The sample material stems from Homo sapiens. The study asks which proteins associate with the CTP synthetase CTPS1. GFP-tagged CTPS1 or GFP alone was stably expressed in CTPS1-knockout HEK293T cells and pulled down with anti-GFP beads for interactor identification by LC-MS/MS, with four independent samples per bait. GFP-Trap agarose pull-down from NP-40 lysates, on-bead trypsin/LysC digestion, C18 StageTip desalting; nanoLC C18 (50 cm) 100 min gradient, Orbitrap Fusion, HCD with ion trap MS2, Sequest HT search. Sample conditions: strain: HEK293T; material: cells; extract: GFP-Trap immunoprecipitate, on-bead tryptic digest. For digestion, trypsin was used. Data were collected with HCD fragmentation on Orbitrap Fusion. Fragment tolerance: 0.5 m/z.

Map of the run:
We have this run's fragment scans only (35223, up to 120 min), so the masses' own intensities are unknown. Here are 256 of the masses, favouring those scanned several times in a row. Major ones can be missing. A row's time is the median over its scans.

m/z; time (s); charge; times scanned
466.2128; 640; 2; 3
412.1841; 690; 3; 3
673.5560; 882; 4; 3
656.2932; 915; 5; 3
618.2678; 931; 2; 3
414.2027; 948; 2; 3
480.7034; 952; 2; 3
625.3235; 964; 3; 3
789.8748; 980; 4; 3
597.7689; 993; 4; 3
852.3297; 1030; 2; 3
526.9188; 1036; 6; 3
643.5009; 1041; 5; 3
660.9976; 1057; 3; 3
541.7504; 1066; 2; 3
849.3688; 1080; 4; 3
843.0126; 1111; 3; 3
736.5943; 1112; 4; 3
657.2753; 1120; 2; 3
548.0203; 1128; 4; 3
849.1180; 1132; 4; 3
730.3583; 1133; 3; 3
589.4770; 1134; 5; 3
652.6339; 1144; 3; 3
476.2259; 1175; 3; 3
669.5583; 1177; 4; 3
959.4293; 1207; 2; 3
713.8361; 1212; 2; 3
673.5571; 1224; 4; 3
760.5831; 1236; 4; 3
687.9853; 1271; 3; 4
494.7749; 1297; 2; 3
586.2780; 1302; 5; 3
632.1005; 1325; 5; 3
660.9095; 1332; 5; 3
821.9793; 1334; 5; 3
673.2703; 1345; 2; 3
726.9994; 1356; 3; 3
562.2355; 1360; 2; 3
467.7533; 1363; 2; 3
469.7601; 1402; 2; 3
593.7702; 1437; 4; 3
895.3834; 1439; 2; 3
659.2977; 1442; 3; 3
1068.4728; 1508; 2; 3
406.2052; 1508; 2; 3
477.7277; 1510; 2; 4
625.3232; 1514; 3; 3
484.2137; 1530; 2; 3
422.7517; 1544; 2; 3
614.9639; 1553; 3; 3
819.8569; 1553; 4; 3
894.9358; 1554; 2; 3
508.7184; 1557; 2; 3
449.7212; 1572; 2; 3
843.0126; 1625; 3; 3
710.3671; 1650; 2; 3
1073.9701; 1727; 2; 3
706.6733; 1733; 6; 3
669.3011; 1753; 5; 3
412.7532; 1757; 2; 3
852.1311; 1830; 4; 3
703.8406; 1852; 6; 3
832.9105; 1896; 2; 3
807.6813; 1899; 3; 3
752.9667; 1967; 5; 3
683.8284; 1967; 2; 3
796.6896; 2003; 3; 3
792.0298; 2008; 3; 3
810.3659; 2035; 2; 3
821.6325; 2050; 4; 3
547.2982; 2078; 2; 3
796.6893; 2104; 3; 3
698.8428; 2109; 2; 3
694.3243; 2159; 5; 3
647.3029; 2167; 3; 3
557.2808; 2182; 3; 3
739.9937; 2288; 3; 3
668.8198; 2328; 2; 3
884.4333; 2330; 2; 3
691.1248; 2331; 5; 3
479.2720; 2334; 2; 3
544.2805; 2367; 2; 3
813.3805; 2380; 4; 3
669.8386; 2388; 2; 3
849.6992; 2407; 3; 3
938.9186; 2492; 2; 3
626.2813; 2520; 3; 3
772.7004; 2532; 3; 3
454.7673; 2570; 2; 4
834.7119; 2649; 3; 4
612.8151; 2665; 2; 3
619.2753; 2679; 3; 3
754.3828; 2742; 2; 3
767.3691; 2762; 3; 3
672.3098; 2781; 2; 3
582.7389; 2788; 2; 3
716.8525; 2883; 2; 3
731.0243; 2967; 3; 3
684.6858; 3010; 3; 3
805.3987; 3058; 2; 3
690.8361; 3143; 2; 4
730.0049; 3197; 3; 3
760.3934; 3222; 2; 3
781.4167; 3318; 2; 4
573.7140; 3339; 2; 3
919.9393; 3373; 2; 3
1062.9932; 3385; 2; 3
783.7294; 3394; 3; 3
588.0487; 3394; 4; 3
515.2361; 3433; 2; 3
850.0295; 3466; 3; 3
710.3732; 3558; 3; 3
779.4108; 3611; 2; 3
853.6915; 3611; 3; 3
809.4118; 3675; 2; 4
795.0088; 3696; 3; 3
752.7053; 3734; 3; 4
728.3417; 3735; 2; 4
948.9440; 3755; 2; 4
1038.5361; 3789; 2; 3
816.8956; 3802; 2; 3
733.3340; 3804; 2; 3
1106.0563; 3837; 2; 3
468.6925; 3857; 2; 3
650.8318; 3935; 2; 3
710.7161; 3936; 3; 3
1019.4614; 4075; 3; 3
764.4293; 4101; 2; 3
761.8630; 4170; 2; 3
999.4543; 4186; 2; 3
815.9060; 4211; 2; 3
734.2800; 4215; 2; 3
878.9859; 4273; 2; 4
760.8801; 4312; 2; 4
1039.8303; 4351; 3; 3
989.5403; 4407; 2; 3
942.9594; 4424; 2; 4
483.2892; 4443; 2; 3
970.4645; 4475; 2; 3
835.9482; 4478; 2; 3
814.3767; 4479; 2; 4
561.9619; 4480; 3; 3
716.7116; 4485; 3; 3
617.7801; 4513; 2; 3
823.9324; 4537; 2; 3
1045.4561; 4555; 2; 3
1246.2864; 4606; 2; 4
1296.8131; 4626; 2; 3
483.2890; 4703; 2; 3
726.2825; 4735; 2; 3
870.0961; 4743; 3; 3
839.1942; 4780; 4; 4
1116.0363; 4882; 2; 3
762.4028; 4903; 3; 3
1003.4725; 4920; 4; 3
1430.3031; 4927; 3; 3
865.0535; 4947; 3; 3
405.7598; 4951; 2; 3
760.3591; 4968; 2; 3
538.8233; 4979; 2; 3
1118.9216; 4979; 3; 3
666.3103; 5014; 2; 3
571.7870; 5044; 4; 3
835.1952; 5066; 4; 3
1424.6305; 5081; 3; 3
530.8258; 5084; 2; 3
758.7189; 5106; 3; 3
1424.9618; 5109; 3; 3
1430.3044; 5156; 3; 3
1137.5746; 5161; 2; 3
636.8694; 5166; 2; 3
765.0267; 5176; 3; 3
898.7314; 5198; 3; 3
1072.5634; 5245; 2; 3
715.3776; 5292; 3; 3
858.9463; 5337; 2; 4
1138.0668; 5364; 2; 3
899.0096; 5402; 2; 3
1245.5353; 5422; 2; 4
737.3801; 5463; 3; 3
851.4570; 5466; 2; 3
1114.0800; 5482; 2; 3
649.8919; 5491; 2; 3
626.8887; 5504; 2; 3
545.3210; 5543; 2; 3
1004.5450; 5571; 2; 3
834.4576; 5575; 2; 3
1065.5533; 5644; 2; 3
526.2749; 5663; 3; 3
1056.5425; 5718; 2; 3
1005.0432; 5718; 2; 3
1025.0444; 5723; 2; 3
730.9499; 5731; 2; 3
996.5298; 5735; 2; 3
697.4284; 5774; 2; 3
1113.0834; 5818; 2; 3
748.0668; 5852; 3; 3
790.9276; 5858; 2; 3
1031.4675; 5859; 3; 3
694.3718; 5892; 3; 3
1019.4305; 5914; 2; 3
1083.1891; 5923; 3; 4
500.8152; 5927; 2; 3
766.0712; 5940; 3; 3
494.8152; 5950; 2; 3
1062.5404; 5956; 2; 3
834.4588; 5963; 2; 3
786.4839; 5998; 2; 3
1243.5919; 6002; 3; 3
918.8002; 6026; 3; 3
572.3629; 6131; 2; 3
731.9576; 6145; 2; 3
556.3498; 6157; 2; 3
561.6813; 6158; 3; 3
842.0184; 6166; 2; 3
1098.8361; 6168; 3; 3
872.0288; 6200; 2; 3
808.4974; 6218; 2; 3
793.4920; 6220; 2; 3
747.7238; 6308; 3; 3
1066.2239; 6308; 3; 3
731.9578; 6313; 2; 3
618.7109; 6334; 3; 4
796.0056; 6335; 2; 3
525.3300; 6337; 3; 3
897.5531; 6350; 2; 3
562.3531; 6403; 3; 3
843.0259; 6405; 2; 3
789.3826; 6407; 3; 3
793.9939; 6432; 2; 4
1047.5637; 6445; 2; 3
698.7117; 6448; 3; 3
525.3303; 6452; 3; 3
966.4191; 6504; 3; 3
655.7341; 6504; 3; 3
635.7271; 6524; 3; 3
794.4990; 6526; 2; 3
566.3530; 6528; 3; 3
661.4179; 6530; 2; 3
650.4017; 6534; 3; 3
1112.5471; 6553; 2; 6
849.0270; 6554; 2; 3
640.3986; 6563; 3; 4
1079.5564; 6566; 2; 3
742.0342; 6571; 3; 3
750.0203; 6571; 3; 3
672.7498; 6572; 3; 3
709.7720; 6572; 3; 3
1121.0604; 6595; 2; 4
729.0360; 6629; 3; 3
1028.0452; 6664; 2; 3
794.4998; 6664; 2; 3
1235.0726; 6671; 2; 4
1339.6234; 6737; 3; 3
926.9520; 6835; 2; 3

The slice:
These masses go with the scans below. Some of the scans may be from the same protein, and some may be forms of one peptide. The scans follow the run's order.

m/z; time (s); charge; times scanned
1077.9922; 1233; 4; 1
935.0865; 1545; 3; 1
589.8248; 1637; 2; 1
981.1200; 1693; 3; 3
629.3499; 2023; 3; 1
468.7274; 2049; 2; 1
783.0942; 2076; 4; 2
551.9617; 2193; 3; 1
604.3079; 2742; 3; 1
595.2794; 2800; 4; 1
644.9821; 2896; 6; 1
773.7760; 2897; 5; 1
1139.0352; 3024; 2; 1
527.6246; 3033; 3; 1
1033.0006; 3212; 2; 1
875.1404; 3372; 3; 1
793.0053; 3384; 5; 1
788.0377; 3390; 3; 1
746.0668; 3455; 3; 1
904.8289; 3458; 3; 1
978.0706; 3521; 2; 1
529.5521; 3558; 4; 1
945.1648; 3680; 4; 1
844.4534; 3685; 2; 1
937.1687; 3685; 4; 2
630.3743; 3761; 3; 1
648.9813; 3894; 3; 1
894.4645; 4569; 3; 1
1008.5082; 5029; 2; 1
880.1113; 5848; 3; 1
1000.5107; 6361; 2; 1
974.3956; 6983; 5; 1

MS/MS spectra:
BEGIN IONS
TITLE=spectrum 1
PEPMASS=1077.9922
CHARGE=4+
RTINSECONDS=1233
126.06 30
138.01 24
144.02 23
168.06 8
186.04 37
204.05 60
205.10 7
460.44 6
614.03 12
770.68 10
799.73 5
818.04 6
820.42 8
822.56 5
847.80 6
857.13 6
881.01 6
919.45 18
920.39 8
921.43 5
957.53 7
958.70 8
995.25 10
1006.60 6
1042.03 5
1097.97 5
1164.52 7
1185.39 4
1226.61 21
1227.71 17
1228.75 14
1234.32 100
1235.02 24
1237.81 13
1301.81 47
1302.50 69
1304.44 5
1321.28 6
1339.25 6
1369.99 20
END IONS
Assignments: no ion series assigned
Peptide call: no reliable match

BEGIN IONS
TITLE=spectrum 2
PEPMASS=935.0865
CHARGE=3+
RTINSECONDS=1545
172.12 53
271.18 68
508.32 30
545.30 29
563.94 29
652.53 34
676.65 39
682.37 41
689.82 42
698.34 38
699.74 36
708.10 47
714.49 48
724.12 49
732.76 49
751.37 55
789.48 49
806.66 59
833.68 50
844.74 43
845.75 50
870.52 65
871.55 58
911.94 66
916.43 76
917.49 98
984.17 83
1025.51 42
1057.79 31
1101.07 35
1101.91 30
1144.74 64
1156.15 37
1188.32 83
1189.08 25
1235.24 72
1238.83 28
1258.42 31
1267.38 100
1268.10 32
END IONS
Assignments: 833.68 = y15^2, 911.94 = y17^2, 984.17 = y19^2, 1057.79 = y20^2, 1101.07 = y21^2, 1144.74 = y22^2, 1188.32 = y23^2, 1238.83 = y24^2, 1267.38 = y25^2, 172.12 = b2, 271.18 = b3
Peptide call: NGVGTSSSM(ox)GSGVSDDVFSSSRHESVSK (confidence 90%)

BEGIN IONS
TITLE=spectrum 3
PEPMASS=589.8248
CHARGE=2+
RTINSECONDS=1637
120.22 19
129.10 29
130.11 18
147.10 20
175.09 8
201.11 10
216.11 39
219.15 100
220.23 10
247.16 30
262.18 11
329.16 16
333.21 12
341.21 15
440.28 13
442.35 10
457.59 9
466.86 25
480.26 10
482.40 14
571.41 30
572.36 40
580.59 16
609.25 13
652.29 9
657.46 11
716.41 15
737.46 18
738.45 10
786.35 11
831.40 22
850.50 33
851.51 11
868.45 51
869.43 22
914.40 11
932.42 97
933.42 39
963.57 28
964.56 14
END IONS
Assignments: 147.10 = y1, 262.18 = y2, 480.26 = y4, 609.25 = y5, 737.46 = y6, 850.50 = y7, 963.57 = y8, 482.40 = y8^2, 216.11 = b2, 329.16 = b3, 442.35 = b4, 129.10 = y1-18, 120.22 = imm F, 738.45 = y6 isotope, 851.51 = y7 isotope, 964.56 = y8 isotope
Peptide call: SQLLKEAFDK (confidence 99%)

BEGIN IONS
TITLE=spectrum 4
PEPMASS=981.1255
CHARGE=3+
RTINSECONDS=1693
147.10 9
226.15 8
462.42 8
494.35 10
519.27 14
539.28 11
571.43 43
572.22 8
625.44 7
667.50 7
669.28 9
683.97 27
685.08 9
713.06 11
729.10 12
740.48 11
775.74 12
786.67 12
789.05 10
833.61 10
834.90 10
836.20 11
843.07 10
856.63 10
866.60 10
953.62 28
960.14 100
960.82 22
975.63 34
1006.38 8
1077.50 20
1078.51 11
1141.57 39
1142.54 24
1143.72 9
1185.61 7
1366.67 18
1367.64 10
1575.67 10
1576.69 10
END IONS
Assignments: 147.10 = y1, 462.42 = y4, 519.27 = y5, 833.61 = y9, 494.35 = y11^2, 1141.57 = y13, 571.43 = y13^2, 1366.67 = y16, 683.97 = y16^2, 669.28 = b7, 740.48 = b8, 1185.61 = b13, 1575.67 = b17, 1006.38 = b23^2, 539.28 = b6-17, 856.63 = b19-18^2, 1142.54 = y13 isotope, 1367.64 = y16 isotope, 1576.69 = b17 isotope
Peptide call: AEAGRALASGTEASSTDPGAPGGPGGAEGPM(ox)AK (confidence 90%)

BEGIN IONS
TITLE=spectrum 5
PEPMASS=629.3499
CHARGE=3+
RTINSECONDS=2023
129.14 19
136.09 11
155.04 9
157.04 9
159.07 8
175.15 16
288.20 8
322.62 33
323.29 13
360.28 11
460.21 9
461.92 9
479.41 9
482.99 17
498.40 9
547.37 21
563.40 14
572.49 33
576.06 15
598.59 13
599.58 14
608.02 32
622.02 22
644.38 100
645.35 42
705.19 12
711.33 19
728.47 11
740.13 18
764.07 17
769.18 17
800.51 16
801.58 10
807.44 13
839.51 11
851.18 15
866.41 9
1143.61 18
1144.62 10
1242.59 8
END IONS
Assignments: 175.15 = y1, 288.20 = y2, 460.21 = y4, 547.37 = y5, 644.38 = y6, 322.62 = y6^2, 800.51 = y8, 479.41 = b8^2, 1143.61 = b10, 572.49 = b10^2, 157.04 = y1-18, 839.51 = b7-17, 563.40 = b10-18^2, 622.02 = b11^2 or y12-18^2, 645.35 = y6 isotope, 801.58 = y8 isotope, 1144.62 = b10 isotope
Peptide call: KIRLDTETEGVPSTAIR (confidence 99%)

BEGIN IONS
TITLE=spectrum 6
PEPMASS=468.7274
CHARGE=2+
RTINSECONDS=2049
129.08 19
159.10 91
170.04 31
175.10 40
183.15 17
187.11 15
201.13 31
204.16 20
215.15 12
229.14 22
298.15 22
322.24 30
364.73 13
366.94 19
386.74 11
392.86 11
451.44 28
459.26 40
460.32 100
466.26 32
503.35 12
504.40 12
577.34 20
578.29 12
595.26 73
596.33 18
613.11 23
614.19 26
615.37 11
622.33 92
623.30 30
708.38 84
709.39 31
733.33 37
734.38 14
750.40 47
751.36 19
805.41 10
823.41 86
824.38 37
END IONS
Assignments: 175.10 = y1, 322.24 = y2, 466.26 = y4, 622.33 = y5, 750.40 = y6, 615.37 = b5, 298.15 = b2-17, 459.26 = precursor-18^2, 623.30 = y5 isotope, 751.36 = y6 isotope
Peptide call: WQRSGM(ox)R (confidence 99%)

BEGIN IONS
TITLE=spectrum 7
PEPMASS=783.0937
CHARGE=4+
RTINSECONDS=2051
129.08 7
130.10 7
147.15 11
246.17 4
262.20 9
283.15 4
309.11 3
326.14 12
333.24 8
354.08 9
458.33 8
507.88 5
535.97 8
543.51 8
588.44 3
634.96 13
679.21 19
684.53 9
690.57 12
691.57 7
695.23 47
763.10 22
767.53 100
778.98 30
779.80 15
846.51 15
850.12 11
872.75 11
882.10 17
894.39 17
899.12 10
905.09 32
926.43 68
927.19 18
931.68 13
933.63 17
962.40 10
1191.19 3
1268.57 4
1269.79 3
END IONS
Assignments: no ion series assigned
Peptide call: no peptide assigned

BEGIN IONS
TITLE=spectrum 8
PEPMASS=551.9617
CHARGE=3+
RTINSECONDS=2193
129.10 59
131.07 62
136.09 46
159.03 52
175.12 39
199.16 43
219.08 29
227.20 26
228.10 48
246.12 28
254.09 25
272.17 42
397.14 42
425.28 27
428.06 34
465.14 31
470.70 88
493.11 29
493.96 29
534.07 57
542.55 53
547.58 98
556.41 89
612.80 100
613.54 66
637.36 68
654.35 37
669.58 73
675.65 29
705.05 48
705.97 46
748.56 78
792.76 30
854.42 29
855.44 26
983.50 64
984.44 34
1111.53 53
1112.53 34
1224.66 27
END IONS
Assignments: 397.14 = y3, 199.16 = y3^2, 654.35 = y5, 854.42 = y7, 428.06 = y7^2, 983.50 = y8, 1111.53 = y9, 556.41 = y9^2, 1224.66 = y10, 612.80 = y10^2, 669.58 = y11^2, 705.05 = y12^2, 748.56 = y13^2, 159.03 = b2, 246.12 = b3, 129.10 = y1-18, 228.10 = b3-18, 131.07 = a2, 136.09 = imm Y, 984.44 = y8 isotope, 1112.53 = y9 isotope
Peptide call: ASSALIQESLKESYK (confidence 99%)

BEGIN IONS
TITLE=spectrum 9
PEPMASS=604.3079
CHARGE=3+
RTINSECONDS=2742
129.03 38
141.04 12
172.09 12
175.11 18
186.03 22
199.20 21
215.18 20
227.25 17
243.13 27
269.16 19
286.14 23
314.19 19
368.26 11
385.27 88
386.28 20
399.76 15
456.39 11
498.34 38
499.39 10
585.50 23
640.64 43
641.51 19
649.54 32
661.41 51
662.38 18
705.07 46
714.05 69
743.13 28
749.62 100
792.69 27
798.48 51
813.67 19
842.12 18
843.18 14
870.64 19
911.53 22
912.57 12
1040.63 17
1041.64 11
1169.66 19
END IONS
Assignments: 175.11 = y1, 385.27 = y3, 498.34 = y4, 661.41 = y5, 798.48 = y6, 399.76 = y6^2, 911.53 = y7, 456.39 = y7^2, 1040.63 = y8, 1169.66 = y9, 585.50 = y9^2, 649.54 = y10^2, 749.62 = y12^2, 813.67 = y14^2, 842.12 = y15^2, 870.64 = y16^2, 129.03 = b2, 186.03 = b3, 243.13 = b4, 314.19 = b5, 368.26 = y3-17, 286.14 = a5, 705.07 = b14-18^2 or y11-18^2, 714.05 = y11^2 or b14^2, 499.39 = y4 isotope, 662.38 = y5 isotope, 912.57 = y7 isotope, 1041.64 = y8 isotope
Peptide call: AGGGAAEQEELHYIPIR (confidence 99%)

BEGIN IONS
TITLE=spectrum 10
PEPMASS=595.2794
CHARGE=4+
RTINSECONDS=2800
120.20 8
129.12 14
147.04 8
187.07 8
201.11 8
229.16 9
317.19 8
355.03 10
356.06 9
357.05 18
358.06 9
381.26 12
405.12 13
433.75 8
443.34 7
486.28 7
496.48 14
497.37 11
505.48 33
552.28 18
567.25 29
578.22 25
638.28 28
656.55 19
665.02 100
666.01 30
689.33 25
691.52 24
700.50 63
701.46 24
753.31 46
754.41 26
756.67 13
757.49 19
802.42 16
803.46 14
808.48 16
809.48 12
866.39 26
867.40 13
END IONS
Assignments: 147.04 = y1, 381.26 = y3, 567.25 = y5, 638.28 = y6, 753.31 = y7, 866.39 = y8, 433.75 = y8^2, 808.48 = b8, 505.48 = b10^2, 665.02 = b13^2, 700.50 = b14^2, 129.12 = y1-18, 691.52 = b14-18^2, 120.20 = imm F, 754.41 = y7 isotope, 867.40 = y8 isotope
Peptide call: HGKELGGESNFGDALLDAGESM(ox)K (confidence 90%)

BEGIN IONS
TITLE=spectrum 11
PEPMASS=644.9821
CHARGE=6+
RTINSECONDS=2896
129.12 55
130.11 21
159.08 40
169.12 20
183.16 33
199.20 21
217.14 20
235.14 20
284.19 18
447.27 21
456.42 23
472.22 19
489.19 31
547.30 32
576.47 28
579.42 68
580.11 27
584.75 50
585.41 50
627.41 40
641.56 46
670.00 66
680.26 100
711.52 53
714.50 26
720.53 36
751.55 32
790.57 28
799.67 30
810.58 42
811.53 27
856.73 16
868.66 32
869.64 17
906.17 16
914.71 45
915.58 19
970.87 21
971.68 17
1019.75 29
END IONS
Assignments: 284.19 = y2, 447.27 = y3, 456.42 = y7^2, 584.75 = b11^2, 641.56 = b12^2, 670.00 = b13^2, 720.53 = b14^2, 914.71 = b18^2, 129.12 = y1-18, 183.16 = b2-17, 680.26 = y18^3 or b20^3, 1019.75 = y18^2 or b20^2
Peptide call: KAVTDTHENGDLGTASETPLDDGASKLDDLHTLYHK (confidence 90%)

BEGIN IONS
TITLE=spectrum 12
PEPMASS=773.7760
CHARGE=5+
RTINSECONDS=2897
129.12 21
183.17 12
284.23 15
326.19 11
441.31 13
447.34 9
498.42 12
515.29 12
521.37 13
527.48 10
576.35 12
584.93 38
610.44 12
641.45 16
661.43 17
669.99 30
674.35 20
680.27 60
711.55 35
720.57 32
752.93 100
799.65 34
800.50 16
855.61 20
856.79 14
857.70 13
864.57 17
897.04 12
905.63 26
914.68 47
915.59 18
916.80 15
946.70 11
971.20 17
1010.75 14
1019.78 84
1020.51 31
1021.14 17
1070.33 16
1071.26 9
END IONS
Same neutral mass as scan 11, in a different charge state and at about the same time. Shared peaks include that scan's b11^2, b12^2, b13^2, b14^2, b18^2, y2 and y3.
Assignments: 284.23 = y2, 447.34 = y3, 661.43 = y5, 971.20 = y17^2, 1070.33 = y19^2, 515.29 = b5, 527.48 = b10^2, 584.93 = b11^2, 641.45 = b12^2, 669.99 = b13^2, 720.57 = b14^2, 914.68 = b18^2, 129.12 = y1-18, 183.17 = b2-17, 680.27 = y18^3 or b20^3, 1010.75 = b20-18^2 or y18-18^2, 1019.78 = y18^2 or b20^2
Peptide call: KAVTDTHENGDLGTASETPLDDGASKLDDLHTLYHK (confidence 99%)

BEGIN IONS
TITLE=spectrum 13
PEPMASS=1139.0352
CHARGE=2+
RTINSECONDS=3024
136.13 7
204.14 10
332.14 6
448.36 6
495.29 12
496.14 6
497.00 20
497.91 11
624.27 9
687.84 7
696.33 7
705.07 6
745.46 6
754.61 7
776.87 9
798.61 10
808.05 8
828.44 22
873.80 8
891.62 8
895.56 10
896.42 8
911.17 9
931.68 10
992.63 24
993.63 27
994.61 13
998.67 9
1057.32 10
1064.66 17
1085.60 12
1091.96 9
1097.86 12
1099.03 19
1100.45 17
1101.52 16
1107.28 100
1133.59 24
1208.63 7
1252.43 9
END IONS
Assignments: 204.14 = y2, 332.14 = y3, 495.29 = y4, 624.27 = y5, 828.44 = y7, 998.67 = y9, 1085.60 = y10, 1064.66 = b9, 136.13 = imm Y
Peptide call: FGVQM(ox)DRVDQSAVGFEYQGK (confidence 90%)

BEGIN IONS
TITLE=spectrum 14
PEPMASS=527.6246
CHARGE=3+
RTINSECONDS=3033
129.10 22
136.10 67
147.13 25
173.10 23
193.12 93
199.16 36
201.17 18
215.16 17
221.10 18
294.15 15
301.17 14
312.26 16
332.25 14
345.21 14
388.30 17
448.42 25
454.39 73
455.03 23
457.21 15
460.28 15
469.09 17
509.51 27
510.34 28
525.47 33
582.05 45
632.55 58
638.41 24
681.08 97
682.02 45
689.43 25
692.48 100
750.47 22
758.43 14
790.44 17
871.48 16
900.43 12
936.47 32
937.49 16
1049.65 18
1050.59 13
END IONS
Assignments: 147.13 = y1, 332.25 = y3, 750.47 = y6, 936.47 = y7, 469.09 = y7^2, 1049.65 = y8, 525.47 = y8^2, 582.05 = y9^2, 388.30 = y9^3, 632.55 = y10^2, 681.08 = y11^2, 454.39 = y11^3, 221.10 = b2, 129.10 = y1-18, 193.12 = a2, 136.10 = imm Y, 937.49 = y7 isotope, 1050.59 = y8 isotope
Peptide call: GYPTLLWFRDGKK (confidence 99%)

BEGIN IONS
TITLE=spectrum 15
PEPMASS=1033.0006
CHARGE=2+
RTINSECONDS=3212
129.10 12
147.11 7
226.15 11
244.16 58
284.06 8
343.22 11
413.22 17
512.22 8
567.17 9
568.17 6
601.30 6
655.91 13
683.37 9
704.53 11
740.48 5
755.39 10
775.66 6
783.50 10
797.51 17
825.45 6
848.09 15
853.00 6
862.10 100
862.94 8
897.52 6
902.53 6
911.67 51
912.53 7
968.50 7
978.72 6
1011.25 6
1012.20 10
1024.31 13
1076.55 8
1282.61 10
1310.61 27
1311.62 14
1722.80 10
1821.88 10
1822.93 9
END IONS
Assignments: 147.11 = y1, 343.22 = y3, 755.39 = y6, 902.53 = y7, 601.30 = b6, 1076.55 = b10, 1310.61 = b12, 655.91 = b12^2, 704.53 = b13^2, 797.51 = b14^2, 1722.80 = b15, 862.10 = b15^2, 129.10 = y1-18, 853.00 = b15-18^2, 1282.61 = a12, 226.15 = b3-18 or y2-18, 244.16 = y2 or b3, 911.67 = y15^2 or b16^2, 1821.88 = y15 or b16, 1024.31 = precursor-18^2, 1311.62 = b12 isotope
Peptide call: TAAYGHFGRDSFPWEVPK (confidence 99%)

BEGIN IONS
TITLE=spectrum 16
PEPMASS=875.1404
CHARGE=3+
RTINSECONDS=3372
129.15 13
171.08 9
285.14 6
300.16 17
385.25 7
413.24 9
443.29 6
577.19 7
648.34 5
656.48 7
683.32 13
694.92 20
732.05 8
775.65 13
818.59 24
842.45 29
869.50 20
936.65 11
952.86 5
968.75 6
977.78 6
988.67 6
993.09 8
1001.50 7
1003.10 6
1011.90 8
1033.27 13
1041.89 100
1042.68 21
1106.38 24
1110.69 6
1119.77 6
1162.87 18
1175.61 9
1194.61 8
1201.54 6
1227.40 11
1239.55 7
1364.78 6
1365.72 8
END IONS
Assignments: 577.19 = y5, 648.34 = y6, 936.65 = y17^2, 993.09 = y18^2, 1041.89 = y19^2, 1106.38 = y20^2, 1162.87 = y21^2, 775.65 = y21^3, 1227.40 = y22^2, 818.59 = y22^3, 842.45 = y23^3, 171.08 = b2, 300.16 = b3, 413.24 = b4, 952.86 = b17^2, 988.67 = b18^2, 683.32 = b19^3, 1175.61 = b22^2, 1239.55 = b23^2, 129.15 = y1-18, 1119.77 = b10-18, 694.92 = y19^3 or b12-18^2, 869.50 = precursor-18^3
Peptide call: VAELEPLKEQLRGAQELAASSQQK (confidence 99%)

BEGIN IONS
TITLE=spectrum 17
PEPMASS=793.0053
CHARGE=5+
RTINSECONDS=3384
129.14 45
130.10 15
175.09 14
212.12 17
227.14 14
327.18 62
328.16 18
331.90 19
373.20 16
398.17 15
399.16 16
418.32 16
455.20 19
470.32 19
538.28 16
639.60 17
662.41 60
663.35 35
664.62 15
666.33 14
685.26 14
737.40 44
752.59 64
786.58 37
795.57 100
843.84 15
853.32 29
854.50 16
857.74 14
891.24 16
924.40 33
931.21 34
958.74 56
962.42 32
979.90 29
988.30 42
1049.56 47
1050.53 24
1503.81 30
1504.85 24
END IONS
Assignments: 418.32 = y4, 662.41 = y6, 331.90 = y6^2, 962.42 = y9, 1049.56 = y10, 1503.81 = y14, 752.59 = y14^2, 931.21 = y18^2, 988.30 = y19^2, 538.28 = b5, 666.33 = b6, 737.40 = b7, 795.57 = b16^2, 843.84 = b17^2, 958.74 = b19^2, 639.60 = b19^3, 129.14 = y1-18, 373.20 = b4-18, 175.09 = a2, 1050.53 = y10 isotope, 1504.85 = y14 isotope
Peptide call: TTSTFKAPASKPETAAPNDANGTAKPPFLSGENPFATVK (confidence 90%)

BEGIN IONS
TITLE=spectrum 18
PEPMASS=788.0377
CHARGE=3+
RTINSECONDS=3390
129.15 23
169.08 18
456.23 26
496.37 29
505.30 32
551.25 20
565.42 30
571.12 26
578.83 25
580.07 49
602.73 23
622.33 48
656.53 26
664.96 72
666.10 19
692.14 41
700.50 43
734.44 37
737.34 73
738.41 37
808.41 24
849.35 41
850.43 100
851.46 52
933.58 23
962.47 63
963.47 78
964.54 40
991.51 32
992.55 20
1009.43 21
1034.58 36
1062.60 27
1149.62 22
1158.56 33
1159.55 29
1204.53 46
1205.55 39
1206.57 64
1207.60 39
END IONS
Compared with scan 10, this peptide measures about 16.00 Da lighter. Shared peaks include that scan's b8, b13^2 and b14^2. Moved by the same mass: that scan's y5 to 551.25, y7 to 737.34, y8 to 850.43.
Assignments: 551.25 = y5, 737.34 = y7, 850.43 = y8, 963.47 = y9, 1034.58 = y10, 1149.62 = y11, 1206.57 = y12, 734.44 = y14^2, 565.42 = b5, 808.41 = b8, 1009.43 = b10, 578.83 = b11^2, 664.96 = b13^2, 700.50 = b14^2, 129.15 = y1-18, 991.51 = b10-18, 496.37 = b10-18^2, 505.30 = b10^2 or b15^3, 622.33 = y6 or b6, 738.41 = y7 isotope, 851.46 = y8 isotope, 964.54 = y9 isotope, 992.55 = b10-18 isotope, 1207.60 = y12 isotope
Peptide call: HGKELGGESNFGDALLDAGESMK (confidence 99%)

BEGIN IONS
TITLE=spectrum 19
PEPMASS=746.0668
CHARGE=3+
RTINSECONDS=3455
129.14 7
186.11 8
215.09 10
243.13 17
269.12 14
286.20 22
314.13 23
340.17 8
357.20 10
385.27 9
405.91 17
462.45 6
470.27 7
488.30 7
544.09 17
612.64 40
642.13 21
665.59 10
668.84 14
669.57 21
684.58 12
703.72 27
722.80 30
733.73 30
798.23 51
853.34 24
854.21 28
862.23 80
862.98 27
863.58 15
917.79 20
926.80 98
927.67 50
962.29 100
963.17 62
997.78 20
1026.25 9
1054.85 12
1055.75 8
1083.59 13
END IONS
Compared with scan 9, the neutral mass is about 425.28 Da heavier. The peaks in common include scan 9's b2, b3, b4 and b5. Shifted by that mass, divided by the ion's charge: that scan's y6^2 to 612.64 (y10^2 here), y7^2 to 668.84 (y11^2 here), y9^2 to 798.23 (y13^2 here), y10^2 to 862.23 (y14^2 here), y12^2 to 962.29 (y16^2 here).
Assignments: 405.91 = y7^2, 462.45 = y8^2, 544.09 = y9^2, 612.64 = y10^2, 668.84 = y11^2, 733.73 = y12^2, 798.23 = y13^2, 862.23 = y14^2, 926.80 = y15^2, 962.29 = y16^2, 997.78 = y17^2, 665.59 = y17^3, 1026.25 = y18^2, 684.58 = y18^3, 1054.85 = y19^2, 703.72 = y19^3, 722.80 = y20^3, 129.14 = b2, 186.11 = b3, 243.13 = b4, 314.13 = b5, 385.27 = b6, 642.13 = b8, 286.20 = a5, 215.09 = y2-17 or a4, 357.20 = y6^2 or a6
Peptide call: AGGGAAEQEELHYIPIRVLGR (confidence 99%)

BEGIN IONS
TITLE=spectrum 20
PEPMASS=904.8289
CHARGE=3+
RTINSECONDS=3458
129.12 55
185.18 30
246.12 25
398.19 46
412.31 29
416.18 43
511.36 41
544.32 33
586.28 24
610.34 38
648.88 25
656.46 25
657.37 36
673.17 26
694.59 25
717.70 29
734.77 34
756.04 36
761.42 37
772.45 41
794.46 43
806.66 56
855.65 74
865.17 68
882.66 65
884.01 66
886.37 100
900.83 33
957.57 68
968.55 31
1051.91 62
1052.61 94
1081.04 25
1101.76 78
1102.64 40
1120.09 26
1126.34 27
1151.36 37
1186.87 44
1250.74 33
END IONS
Assignments: 416.18 = y4, 544.32 = y5, 657.37 = y6, 794.46 = y7, 957.57 = y8, 1051.91 = y18^2, 1101.76 = y19^2, 734.77 = y19^3, 1151.36 = y20^2, 1186.87 = y21^2, 1250.74 = y22^2, 412.31 = b4, 511.36 = b5, 610.34 = b6, 185.18 = a2, 586.28 = y10^2 or b16^3
Peptide call: VIKAVVPAKYLDEDTIYHLQPSGR (confidence 90%)

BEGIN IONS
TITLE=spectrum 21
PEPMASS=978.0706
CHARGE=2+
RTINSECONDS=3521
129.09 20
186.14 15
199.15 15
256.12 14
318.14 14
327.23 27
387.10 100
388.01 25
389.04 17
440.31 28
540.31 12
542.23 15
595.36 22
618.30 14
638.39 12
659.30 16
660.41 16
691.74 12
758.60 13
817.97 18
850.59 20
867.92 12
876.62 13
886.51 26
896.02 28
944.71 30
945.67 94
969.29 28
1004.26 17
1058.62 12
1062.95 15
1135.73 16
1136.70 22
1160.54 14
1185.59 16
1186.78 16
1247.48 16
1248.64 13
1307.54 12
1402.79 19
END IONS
Assignments: 945.67 = y8, 1058.62 = y9, 1402.79 = y12, 758.60 = y13^2, 850.59 = y15^2, 886.51 = y16^2, 256.12 = b3, 327.23 = b4, 440.31 = b5, 876.62 = b16^2, 129.09 = y1-18, 186.14 = y2-18, 969.29 = precursor-18^2
Peptide call: AIAALISEKLETLRNQGK (confidence 99%)

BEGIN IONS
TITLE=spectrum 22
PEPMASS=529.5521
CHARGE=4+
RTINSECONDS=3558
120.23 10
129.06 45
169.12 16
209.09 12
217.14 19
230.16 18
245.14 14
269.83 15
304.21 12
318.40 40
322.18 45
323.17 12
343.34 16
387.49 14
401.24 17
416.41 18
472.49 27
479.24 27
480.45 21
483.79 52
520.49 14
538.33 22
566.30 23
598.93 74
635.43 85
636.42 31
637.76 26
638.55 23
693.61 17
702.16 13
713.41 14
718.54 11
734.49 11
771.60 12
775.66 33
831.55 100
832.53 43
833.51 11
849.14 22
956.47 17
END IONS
Assignments: 401.24 = y3, 538.33 = y4, 269.83 = y4^2, 635.43 = y5, 318.40 = y5^2, 734.49 = y6, 831.55 = y7, 416.41 = y7^2, 387.49 = y10^3, 637.76 = y11^2, 702.16 = y12^2, 775.66 = y13^2, 598.93 = y15^3, 322.18 = b3, 566.30 = b5, 713.41 = b6, 956.47 = b8, 304.21 = b3-18, 849.14 = y14^2 or b15-18^2, 636.42 = y5 isotope, 832.53 = y7 isotope
Peptide call: LAHPFFQDVTKPVPHLRL (confidence 99%)

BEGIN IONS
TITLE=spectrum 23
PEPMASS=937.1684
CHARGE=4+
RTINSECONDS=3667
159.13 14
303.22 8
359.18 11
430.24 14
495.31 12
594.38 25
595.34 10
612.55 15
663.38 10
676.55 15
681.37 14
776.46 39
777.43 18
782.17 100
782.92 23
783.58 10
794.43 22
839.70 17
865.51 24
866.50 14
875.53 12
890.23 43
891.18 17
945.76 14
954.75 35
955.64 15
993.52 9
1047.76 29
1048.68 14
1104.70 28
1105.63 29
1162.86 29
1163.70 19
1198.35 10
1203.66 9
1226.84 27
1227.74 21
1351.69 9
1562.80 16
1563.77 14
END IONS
Assignments: 303.22 = y2, 776.46 = y6, 875.53 = y7, 1104.70 = y9, 1203.66 = y10, 1562.80 = y13, 782.17 = y13^2, 839.70 = y14^2, 890.23 = y15^2, 954.75 = y16^2, 1047.76 = y17^2, 1162.86 = y19^2, 1226.84 = y21^2, 495.31 = b6, 594.38 = b7, 681.37 = b8, 794.43 = b9, 865.51 = b10, 993.52 = b11, 612.55 = b13^2, 1351.69 = b15, 676.55 = b15^2, 663.38 = b8-18, 1198.35 = y20^2 or b24^2, 595.34 = b7 isotope, 777.43 = y6 isotope, 866.50 = b10 isotope, 1563.77 = y13 isotope
Peptide call: ASAGHAVSIAQDDAGADDWETDPDFVNDVSEKEQR (confidence 99%)

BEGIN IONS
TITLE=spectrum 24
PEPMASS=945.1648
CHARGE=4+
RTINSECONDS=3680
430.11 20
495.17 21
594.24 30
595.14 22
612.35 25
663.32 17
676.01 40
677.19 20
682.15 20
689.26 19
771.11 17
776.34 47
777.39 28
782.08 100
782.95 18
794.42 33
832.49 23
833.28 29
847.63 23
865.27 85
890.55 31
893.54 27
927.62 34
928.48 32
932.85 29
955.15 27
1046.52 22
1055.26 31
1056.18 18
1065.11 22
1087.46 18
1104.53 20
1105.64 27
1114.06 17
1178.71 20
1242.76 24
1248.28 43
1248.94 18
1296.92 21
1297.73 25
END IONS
Assignments: 689.26 = y5, 776.34 = y6, 1104.53 = y9, 676.01 = y11^2, 782.08 = y13^2, 1178.71 = y19^2, 1242.76 = y21^2, 495.17 = b6, 594.24 = b7, 794.42 = b9, 865.27 = b10, 612.35 = b13^2, 1087.46 = y9-17, 663.32 = b8-18, 777.39 = y6 isotope
Peptide call: ASAGHAVSIAQDDAGADDW(diox)ETDPDFVNDVSEKEQR (confidence 35%); something unlisted (confidence 65%)

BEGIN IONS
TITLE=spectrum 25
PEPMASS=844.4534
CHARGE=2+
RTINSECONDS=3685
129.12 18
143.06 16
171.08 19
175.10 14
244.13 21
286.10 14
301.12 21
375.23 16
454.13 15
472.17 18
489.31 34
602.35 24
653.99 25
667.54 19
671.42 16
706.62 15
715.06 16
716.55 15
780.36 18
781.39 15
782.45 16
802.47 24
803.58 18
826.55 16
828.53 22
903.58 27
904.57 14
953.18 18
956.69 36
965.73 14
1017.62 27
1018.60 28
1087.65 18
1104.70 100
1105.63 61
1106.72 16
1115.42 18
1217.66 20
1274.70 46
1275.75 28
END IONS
Assignments: 375.23 = y3, 489.31 = y4, 602.35 = y5, 802.47 = y7, 903.58 = y8, 1017.62 = y9, 1104.70 = y10, 1217.66 = y11, 1274.70 = y12, 171.08 = b2, 286.10 = b3, 671.42 = b7, 472.17 = y4-17, 1087.65 = y10-17, 454.13 = b5-17, 143.06 = a2, 904.57 = y8 isotope, 1105.63 = y10 isotope, 1275.75 = y12 isotope
Peptide call: AVDQGISNTSLLNSRI (confidence 99%)

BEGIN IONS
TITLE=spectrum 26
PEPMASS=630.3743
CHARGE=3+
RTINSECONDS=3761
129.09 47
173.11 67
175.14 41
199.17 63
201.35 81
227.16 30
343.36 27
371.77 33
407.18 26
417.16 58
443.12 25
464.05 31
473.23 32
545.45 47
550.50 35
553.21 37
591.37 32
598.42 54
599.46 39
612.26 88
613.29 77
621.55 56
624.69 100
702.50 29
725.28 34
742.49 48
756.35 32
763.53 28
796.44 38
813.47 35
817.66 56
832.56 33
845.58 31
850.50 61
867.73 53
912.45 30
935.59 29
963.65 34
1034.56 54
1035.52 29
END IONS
Assignments: 175.14 = y1, 343.36 = y6^2, 742.49 = y7, 371.77 = y7^2, 813.47 = y8, 407.18 = y8^2, 464.05 = y9^2, 817.66 = y16^2, 545.45 = y16^3, 763.53 = b7, 850.50 = b8, 963.65 = b9, 832.56 = b8-18, 935.59 = a9, 129.09 = a1 or b2^2, 624.69 = precursor-18^3
Peptide call: RVPLSPLSLLAGPADARR (confidence 99%)

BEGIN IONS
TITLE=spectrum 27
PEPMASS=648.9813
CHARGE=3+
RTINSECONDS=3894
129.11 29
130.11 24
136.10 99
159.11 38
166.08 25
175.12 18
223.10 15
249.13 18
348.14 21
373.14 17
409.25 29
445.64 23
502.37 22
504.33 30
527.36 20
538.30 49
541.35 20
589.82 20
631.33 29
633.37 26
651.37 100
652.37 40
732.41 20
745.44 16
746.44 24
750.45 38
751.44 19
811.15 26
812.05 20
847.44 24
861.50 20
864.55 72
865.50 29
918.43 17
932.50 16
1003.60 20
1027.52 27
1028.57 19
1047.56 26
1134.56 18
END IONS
Assignments: 175.12 = y1, 409.25 = y3, 538.30 = y4, 651.37 = y5, 750.45 = y6, 864.55 = y7, 1027.52 = y8, 732.41 = b6, 918.43 = b7, 541.35 = b8^2, 633.37 = y5-18, 847.44 = y7-17, 136.10 = imm Y, 159.11 = imm W, 652.37 = y5 isotope, 751.44 = y6 isotope, 865.50 = y7 isotope, 1028.57 = y8 isotope
Peptide call: VM(ox)NKDQWYNVLEFSR (confidence 99%)

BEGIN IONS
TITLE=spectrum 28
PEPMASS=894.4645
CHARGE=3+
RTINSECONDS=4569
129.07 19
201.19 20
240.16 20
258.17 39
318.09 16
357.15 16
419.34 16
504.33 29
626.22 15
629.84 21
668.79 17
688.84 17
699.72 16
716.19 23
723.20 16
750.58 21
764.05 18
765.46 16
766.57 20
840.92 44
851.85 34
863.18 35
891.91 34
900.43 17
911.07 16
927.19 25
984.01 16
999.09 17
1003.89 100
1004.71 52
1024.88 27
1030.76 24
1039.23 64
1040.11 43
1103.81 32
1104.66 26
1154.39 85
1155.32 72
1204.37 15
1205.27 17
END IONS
Assignments: 318.09 = y4, 504.33 = y5, 766.57 = y7, 764.05 = y14^2, 863.18 = y16^2, 1003.89 = y19^2, 1039.23 = y20^2, 1103.81 = y21^2, 1154.39 = y22^2, 750.58 = b15^2, 129.07 = y1-18, 258.17 = b3-18, 357.15 = b4-18
Peptide call: SSTVTEAPIAVVTSRTSEVYVWGGGK (confidence 90%)

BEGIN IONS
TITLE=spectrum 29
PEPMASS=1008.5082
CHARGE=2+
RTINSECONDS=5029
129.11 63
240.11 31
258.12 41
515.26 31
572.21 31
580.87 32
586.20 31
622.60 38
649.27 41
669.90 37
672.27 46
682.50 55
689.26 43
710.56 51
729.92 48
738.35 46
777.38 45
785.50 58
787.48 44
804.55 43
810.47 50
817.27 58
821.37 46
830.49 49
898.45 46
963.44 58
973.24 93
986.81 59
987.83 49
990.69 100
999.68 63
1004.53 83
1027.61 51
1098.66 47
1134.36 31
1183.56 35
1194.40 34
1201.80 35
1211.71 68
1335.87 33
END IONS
Assignments: 258.12 = b2, 672.27 = b6, 785.50 = b7, 898.45 = b8, 1027.61 = b9, 1098.66 = b10, 1211.71 = b11, 240.11 = b2-18, 129.11 = a1, 999.68 = precursor-18^2
Peptide call: RTPM(ox)GLLLEALGQEQEAGS (confidence 90%)

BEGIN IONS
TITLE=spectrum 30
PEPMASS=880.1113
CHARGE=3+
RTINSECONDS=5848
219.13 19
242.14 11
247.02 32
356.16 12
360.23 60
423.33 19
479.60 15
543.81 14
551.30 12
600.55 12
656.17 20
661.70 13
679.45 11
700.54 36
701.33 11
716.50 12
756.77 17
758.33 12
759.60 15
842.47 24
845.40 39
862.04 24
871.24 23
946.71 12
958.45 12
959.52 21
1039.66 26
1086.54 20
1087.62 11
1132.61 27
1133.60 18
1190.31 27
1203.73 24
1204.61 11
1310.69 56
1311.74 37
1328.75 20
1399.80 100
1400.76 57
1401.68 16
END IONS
Assignments: 551.30 = y4, 679.45 = y5, 842.47 = y6, 1310.69 = y10, 716.50 = b6, 845.40 = b7, 423.33 = b7^2, 958.45 = b8, 543.81 = b9^2, 600.55 = b10^2, 1328.75 = b11, 656.17 = y10^2 or b11-18^2, 1311.74 = y10 isotope
Peptide call: M(ox)DRALLELQLEPEELYQTFQR (confidence 90%)

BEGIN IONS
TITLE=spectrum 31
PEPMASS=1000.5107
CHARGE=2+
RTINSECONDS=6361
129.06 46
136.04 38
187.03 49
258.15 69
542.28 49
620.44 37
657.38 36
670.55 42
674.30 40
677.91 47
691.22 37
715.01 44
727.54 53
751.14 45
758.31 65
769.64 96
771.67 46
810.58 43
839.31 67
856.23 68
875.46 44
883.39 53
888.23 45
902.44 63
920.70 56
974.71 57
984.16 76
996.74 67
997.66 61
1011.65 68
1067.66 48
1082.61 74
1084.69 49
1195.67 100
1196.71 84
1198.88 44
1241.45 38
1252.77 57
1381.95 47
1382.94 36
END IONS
Compared with scan 29, the neutral mass is about 15.99 Da lighter. Recurring here: scan 29's b2. Moved by the same mass: that scan's b9 to 1011.65, b10 to 1082.61, b11 to 1195.67.
Assignments: 258.15 = b2, 1011.65 = b9, 1082.61 = b10, 1195.67 = b11, 1252.77 = b12, 129.06 = a1, 1196.71 = b11 isotope
Peptide call: RTPMGLLLEALGQEQEAGS (confidence 90%)

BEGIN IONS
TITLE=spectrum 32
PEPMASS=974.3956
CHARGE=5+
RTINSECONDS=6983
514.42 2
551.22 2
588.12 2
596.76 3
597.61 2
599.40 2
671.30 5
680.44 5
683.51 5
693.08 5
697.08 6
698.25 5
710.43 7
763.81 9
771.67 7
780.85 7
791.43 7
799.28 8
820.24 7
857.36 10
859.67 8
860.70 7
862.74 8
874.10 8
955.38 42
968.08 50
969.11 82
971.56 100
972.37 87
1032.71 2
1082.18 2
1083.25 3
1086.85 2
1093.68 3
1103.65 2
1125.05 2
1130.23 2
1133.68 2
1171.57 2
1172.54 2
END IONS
Assignments: no ion series assigned
Peptide call: no peptide assigned

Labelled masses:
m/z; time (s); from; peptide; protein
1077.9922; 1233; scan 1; unknown; -
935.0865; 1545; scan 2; NGVGTSSSM(ox)GSGVSDDVFSSSRHESVSK; DSP
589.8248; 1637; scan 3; SQLLKEAFDK; ACTMAP
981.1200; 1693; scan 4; AEAGRALASGTEASSTDPGAPGGPGGAEGPM(ox)AK; UBE2S
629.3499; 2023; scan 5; KIRLDTETEGVPSTAIR; CDK2
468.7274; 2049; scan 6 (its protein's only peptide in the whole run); WQRSGM(ox)R; CACTIN (rests on one peptide)
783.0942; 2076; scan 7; unknown; -
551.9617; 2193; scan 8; ASSALIQESLKESYK; DYNC2H1
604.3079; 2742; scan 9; AGGGAAEQEELHYIPIR; NEK9
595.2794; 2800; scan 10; HGKELGGESNFGDALLDAGESM(ox)K; SH3GL1
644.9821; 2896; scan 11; KAVTDTHENGDLGTASETPLDDGASKLDDLHTLYHK; GOPC
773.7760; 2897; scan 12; KAVTDTHENGDLGTASETPLDDGASKLDDLHTLYHK; GOPC
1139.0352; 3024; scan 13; FGVQM(ox)DRVDQSAVGFEYQGK; CTTN
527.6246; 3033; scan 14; GYPTLLWFRDGKK; TXNDC5
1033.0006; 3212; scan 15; TAAYGHFGRDSFPWEVPK; MAT2A
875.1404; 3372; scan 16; VAELEPLKEQLRGAQELAASSQQK; CALCOCO1
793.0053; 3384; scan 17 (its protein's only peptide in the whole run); TTSTFKAPASKPETAAPNDANGTAKPPFLSGENPFATVK; BAIAP2L1 (rests on one peptide)
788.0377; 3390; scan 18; HGKELGGESNFGDALLDAGESMK; SH3GL1
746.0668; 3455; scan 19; AGGGAAEQEELHYIPIRVLGR; NEK9
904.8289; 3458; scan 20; VIKAVVPAKYLDEDTIYHLQPSGR; MAT2A
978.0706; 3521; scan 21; AIAALISEKLETLRNQGK; DNAJC10
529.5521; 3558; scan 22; LAHPFFQDVTKPVPHLRL; CDK2
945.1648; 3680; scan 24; ASAGHAVSIAQDDAGADDW(diox)ETDPDFVNDVSEKEQR (only a guess); CTTN, if the peptide is right
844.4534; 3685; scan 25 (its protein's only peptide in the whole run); AVDQGISNTSLLNSRI; MTFR2 (rests on one peptide)
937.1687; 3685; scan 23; ASAGHAVSIAQDDAGADDWETDPDFVNDVSEKEQR; CTTN
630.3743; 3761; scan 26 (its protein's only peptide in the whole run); RVPLSPLSLLAGPADARR; CRTC2 (rests on one peptide)
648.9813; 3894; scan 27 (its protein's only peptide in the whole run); VM(ox)NKDQWYNVLEFSR; DCUN1D5 (rests on one peptide)
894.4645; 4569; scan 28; SSTVTEAPIAVVTSRTSEVYVWGGGK; NEK9
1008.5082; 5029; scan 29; RTPM(ox)GLLLEALGQEQEAGS; PRAF2
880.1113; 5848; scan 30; M(ox)DRALLELQLEPEELYQTFQR; EEF2
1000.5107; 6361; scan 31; RTPMGLLLEALGQEQEAGS; PRAF2
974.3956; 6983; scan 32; unknown; -

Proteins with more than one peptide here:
- Scans 5 and 22: 2 peptides of Cyclin-dependent kinase 2 (CDK2, P24941). These scans cover residues 34-50 and 281-298 of its 298 residues.
- Scans 9, 19 and 28: 3 peptides of Serine/threonine-protein kinase Nek9 (NEK9, Q8TD19). These scans cover residues 40-60 and 331-356 of its 979 residues.
- Scans 13 and 23: 2 peptides of Src substrate cortactin (CTTN, Q14247). These scans cover residues 4-38 and 125-144 of its 550 residues. Scan 24 may belong here too.
- Scans 15 and 20: 2 peptides of S-adenosylmethionine synthase isoform type-2 (MAT2A, P31153). These scans cover residues 226-249 and 374-391 of its 395 residues.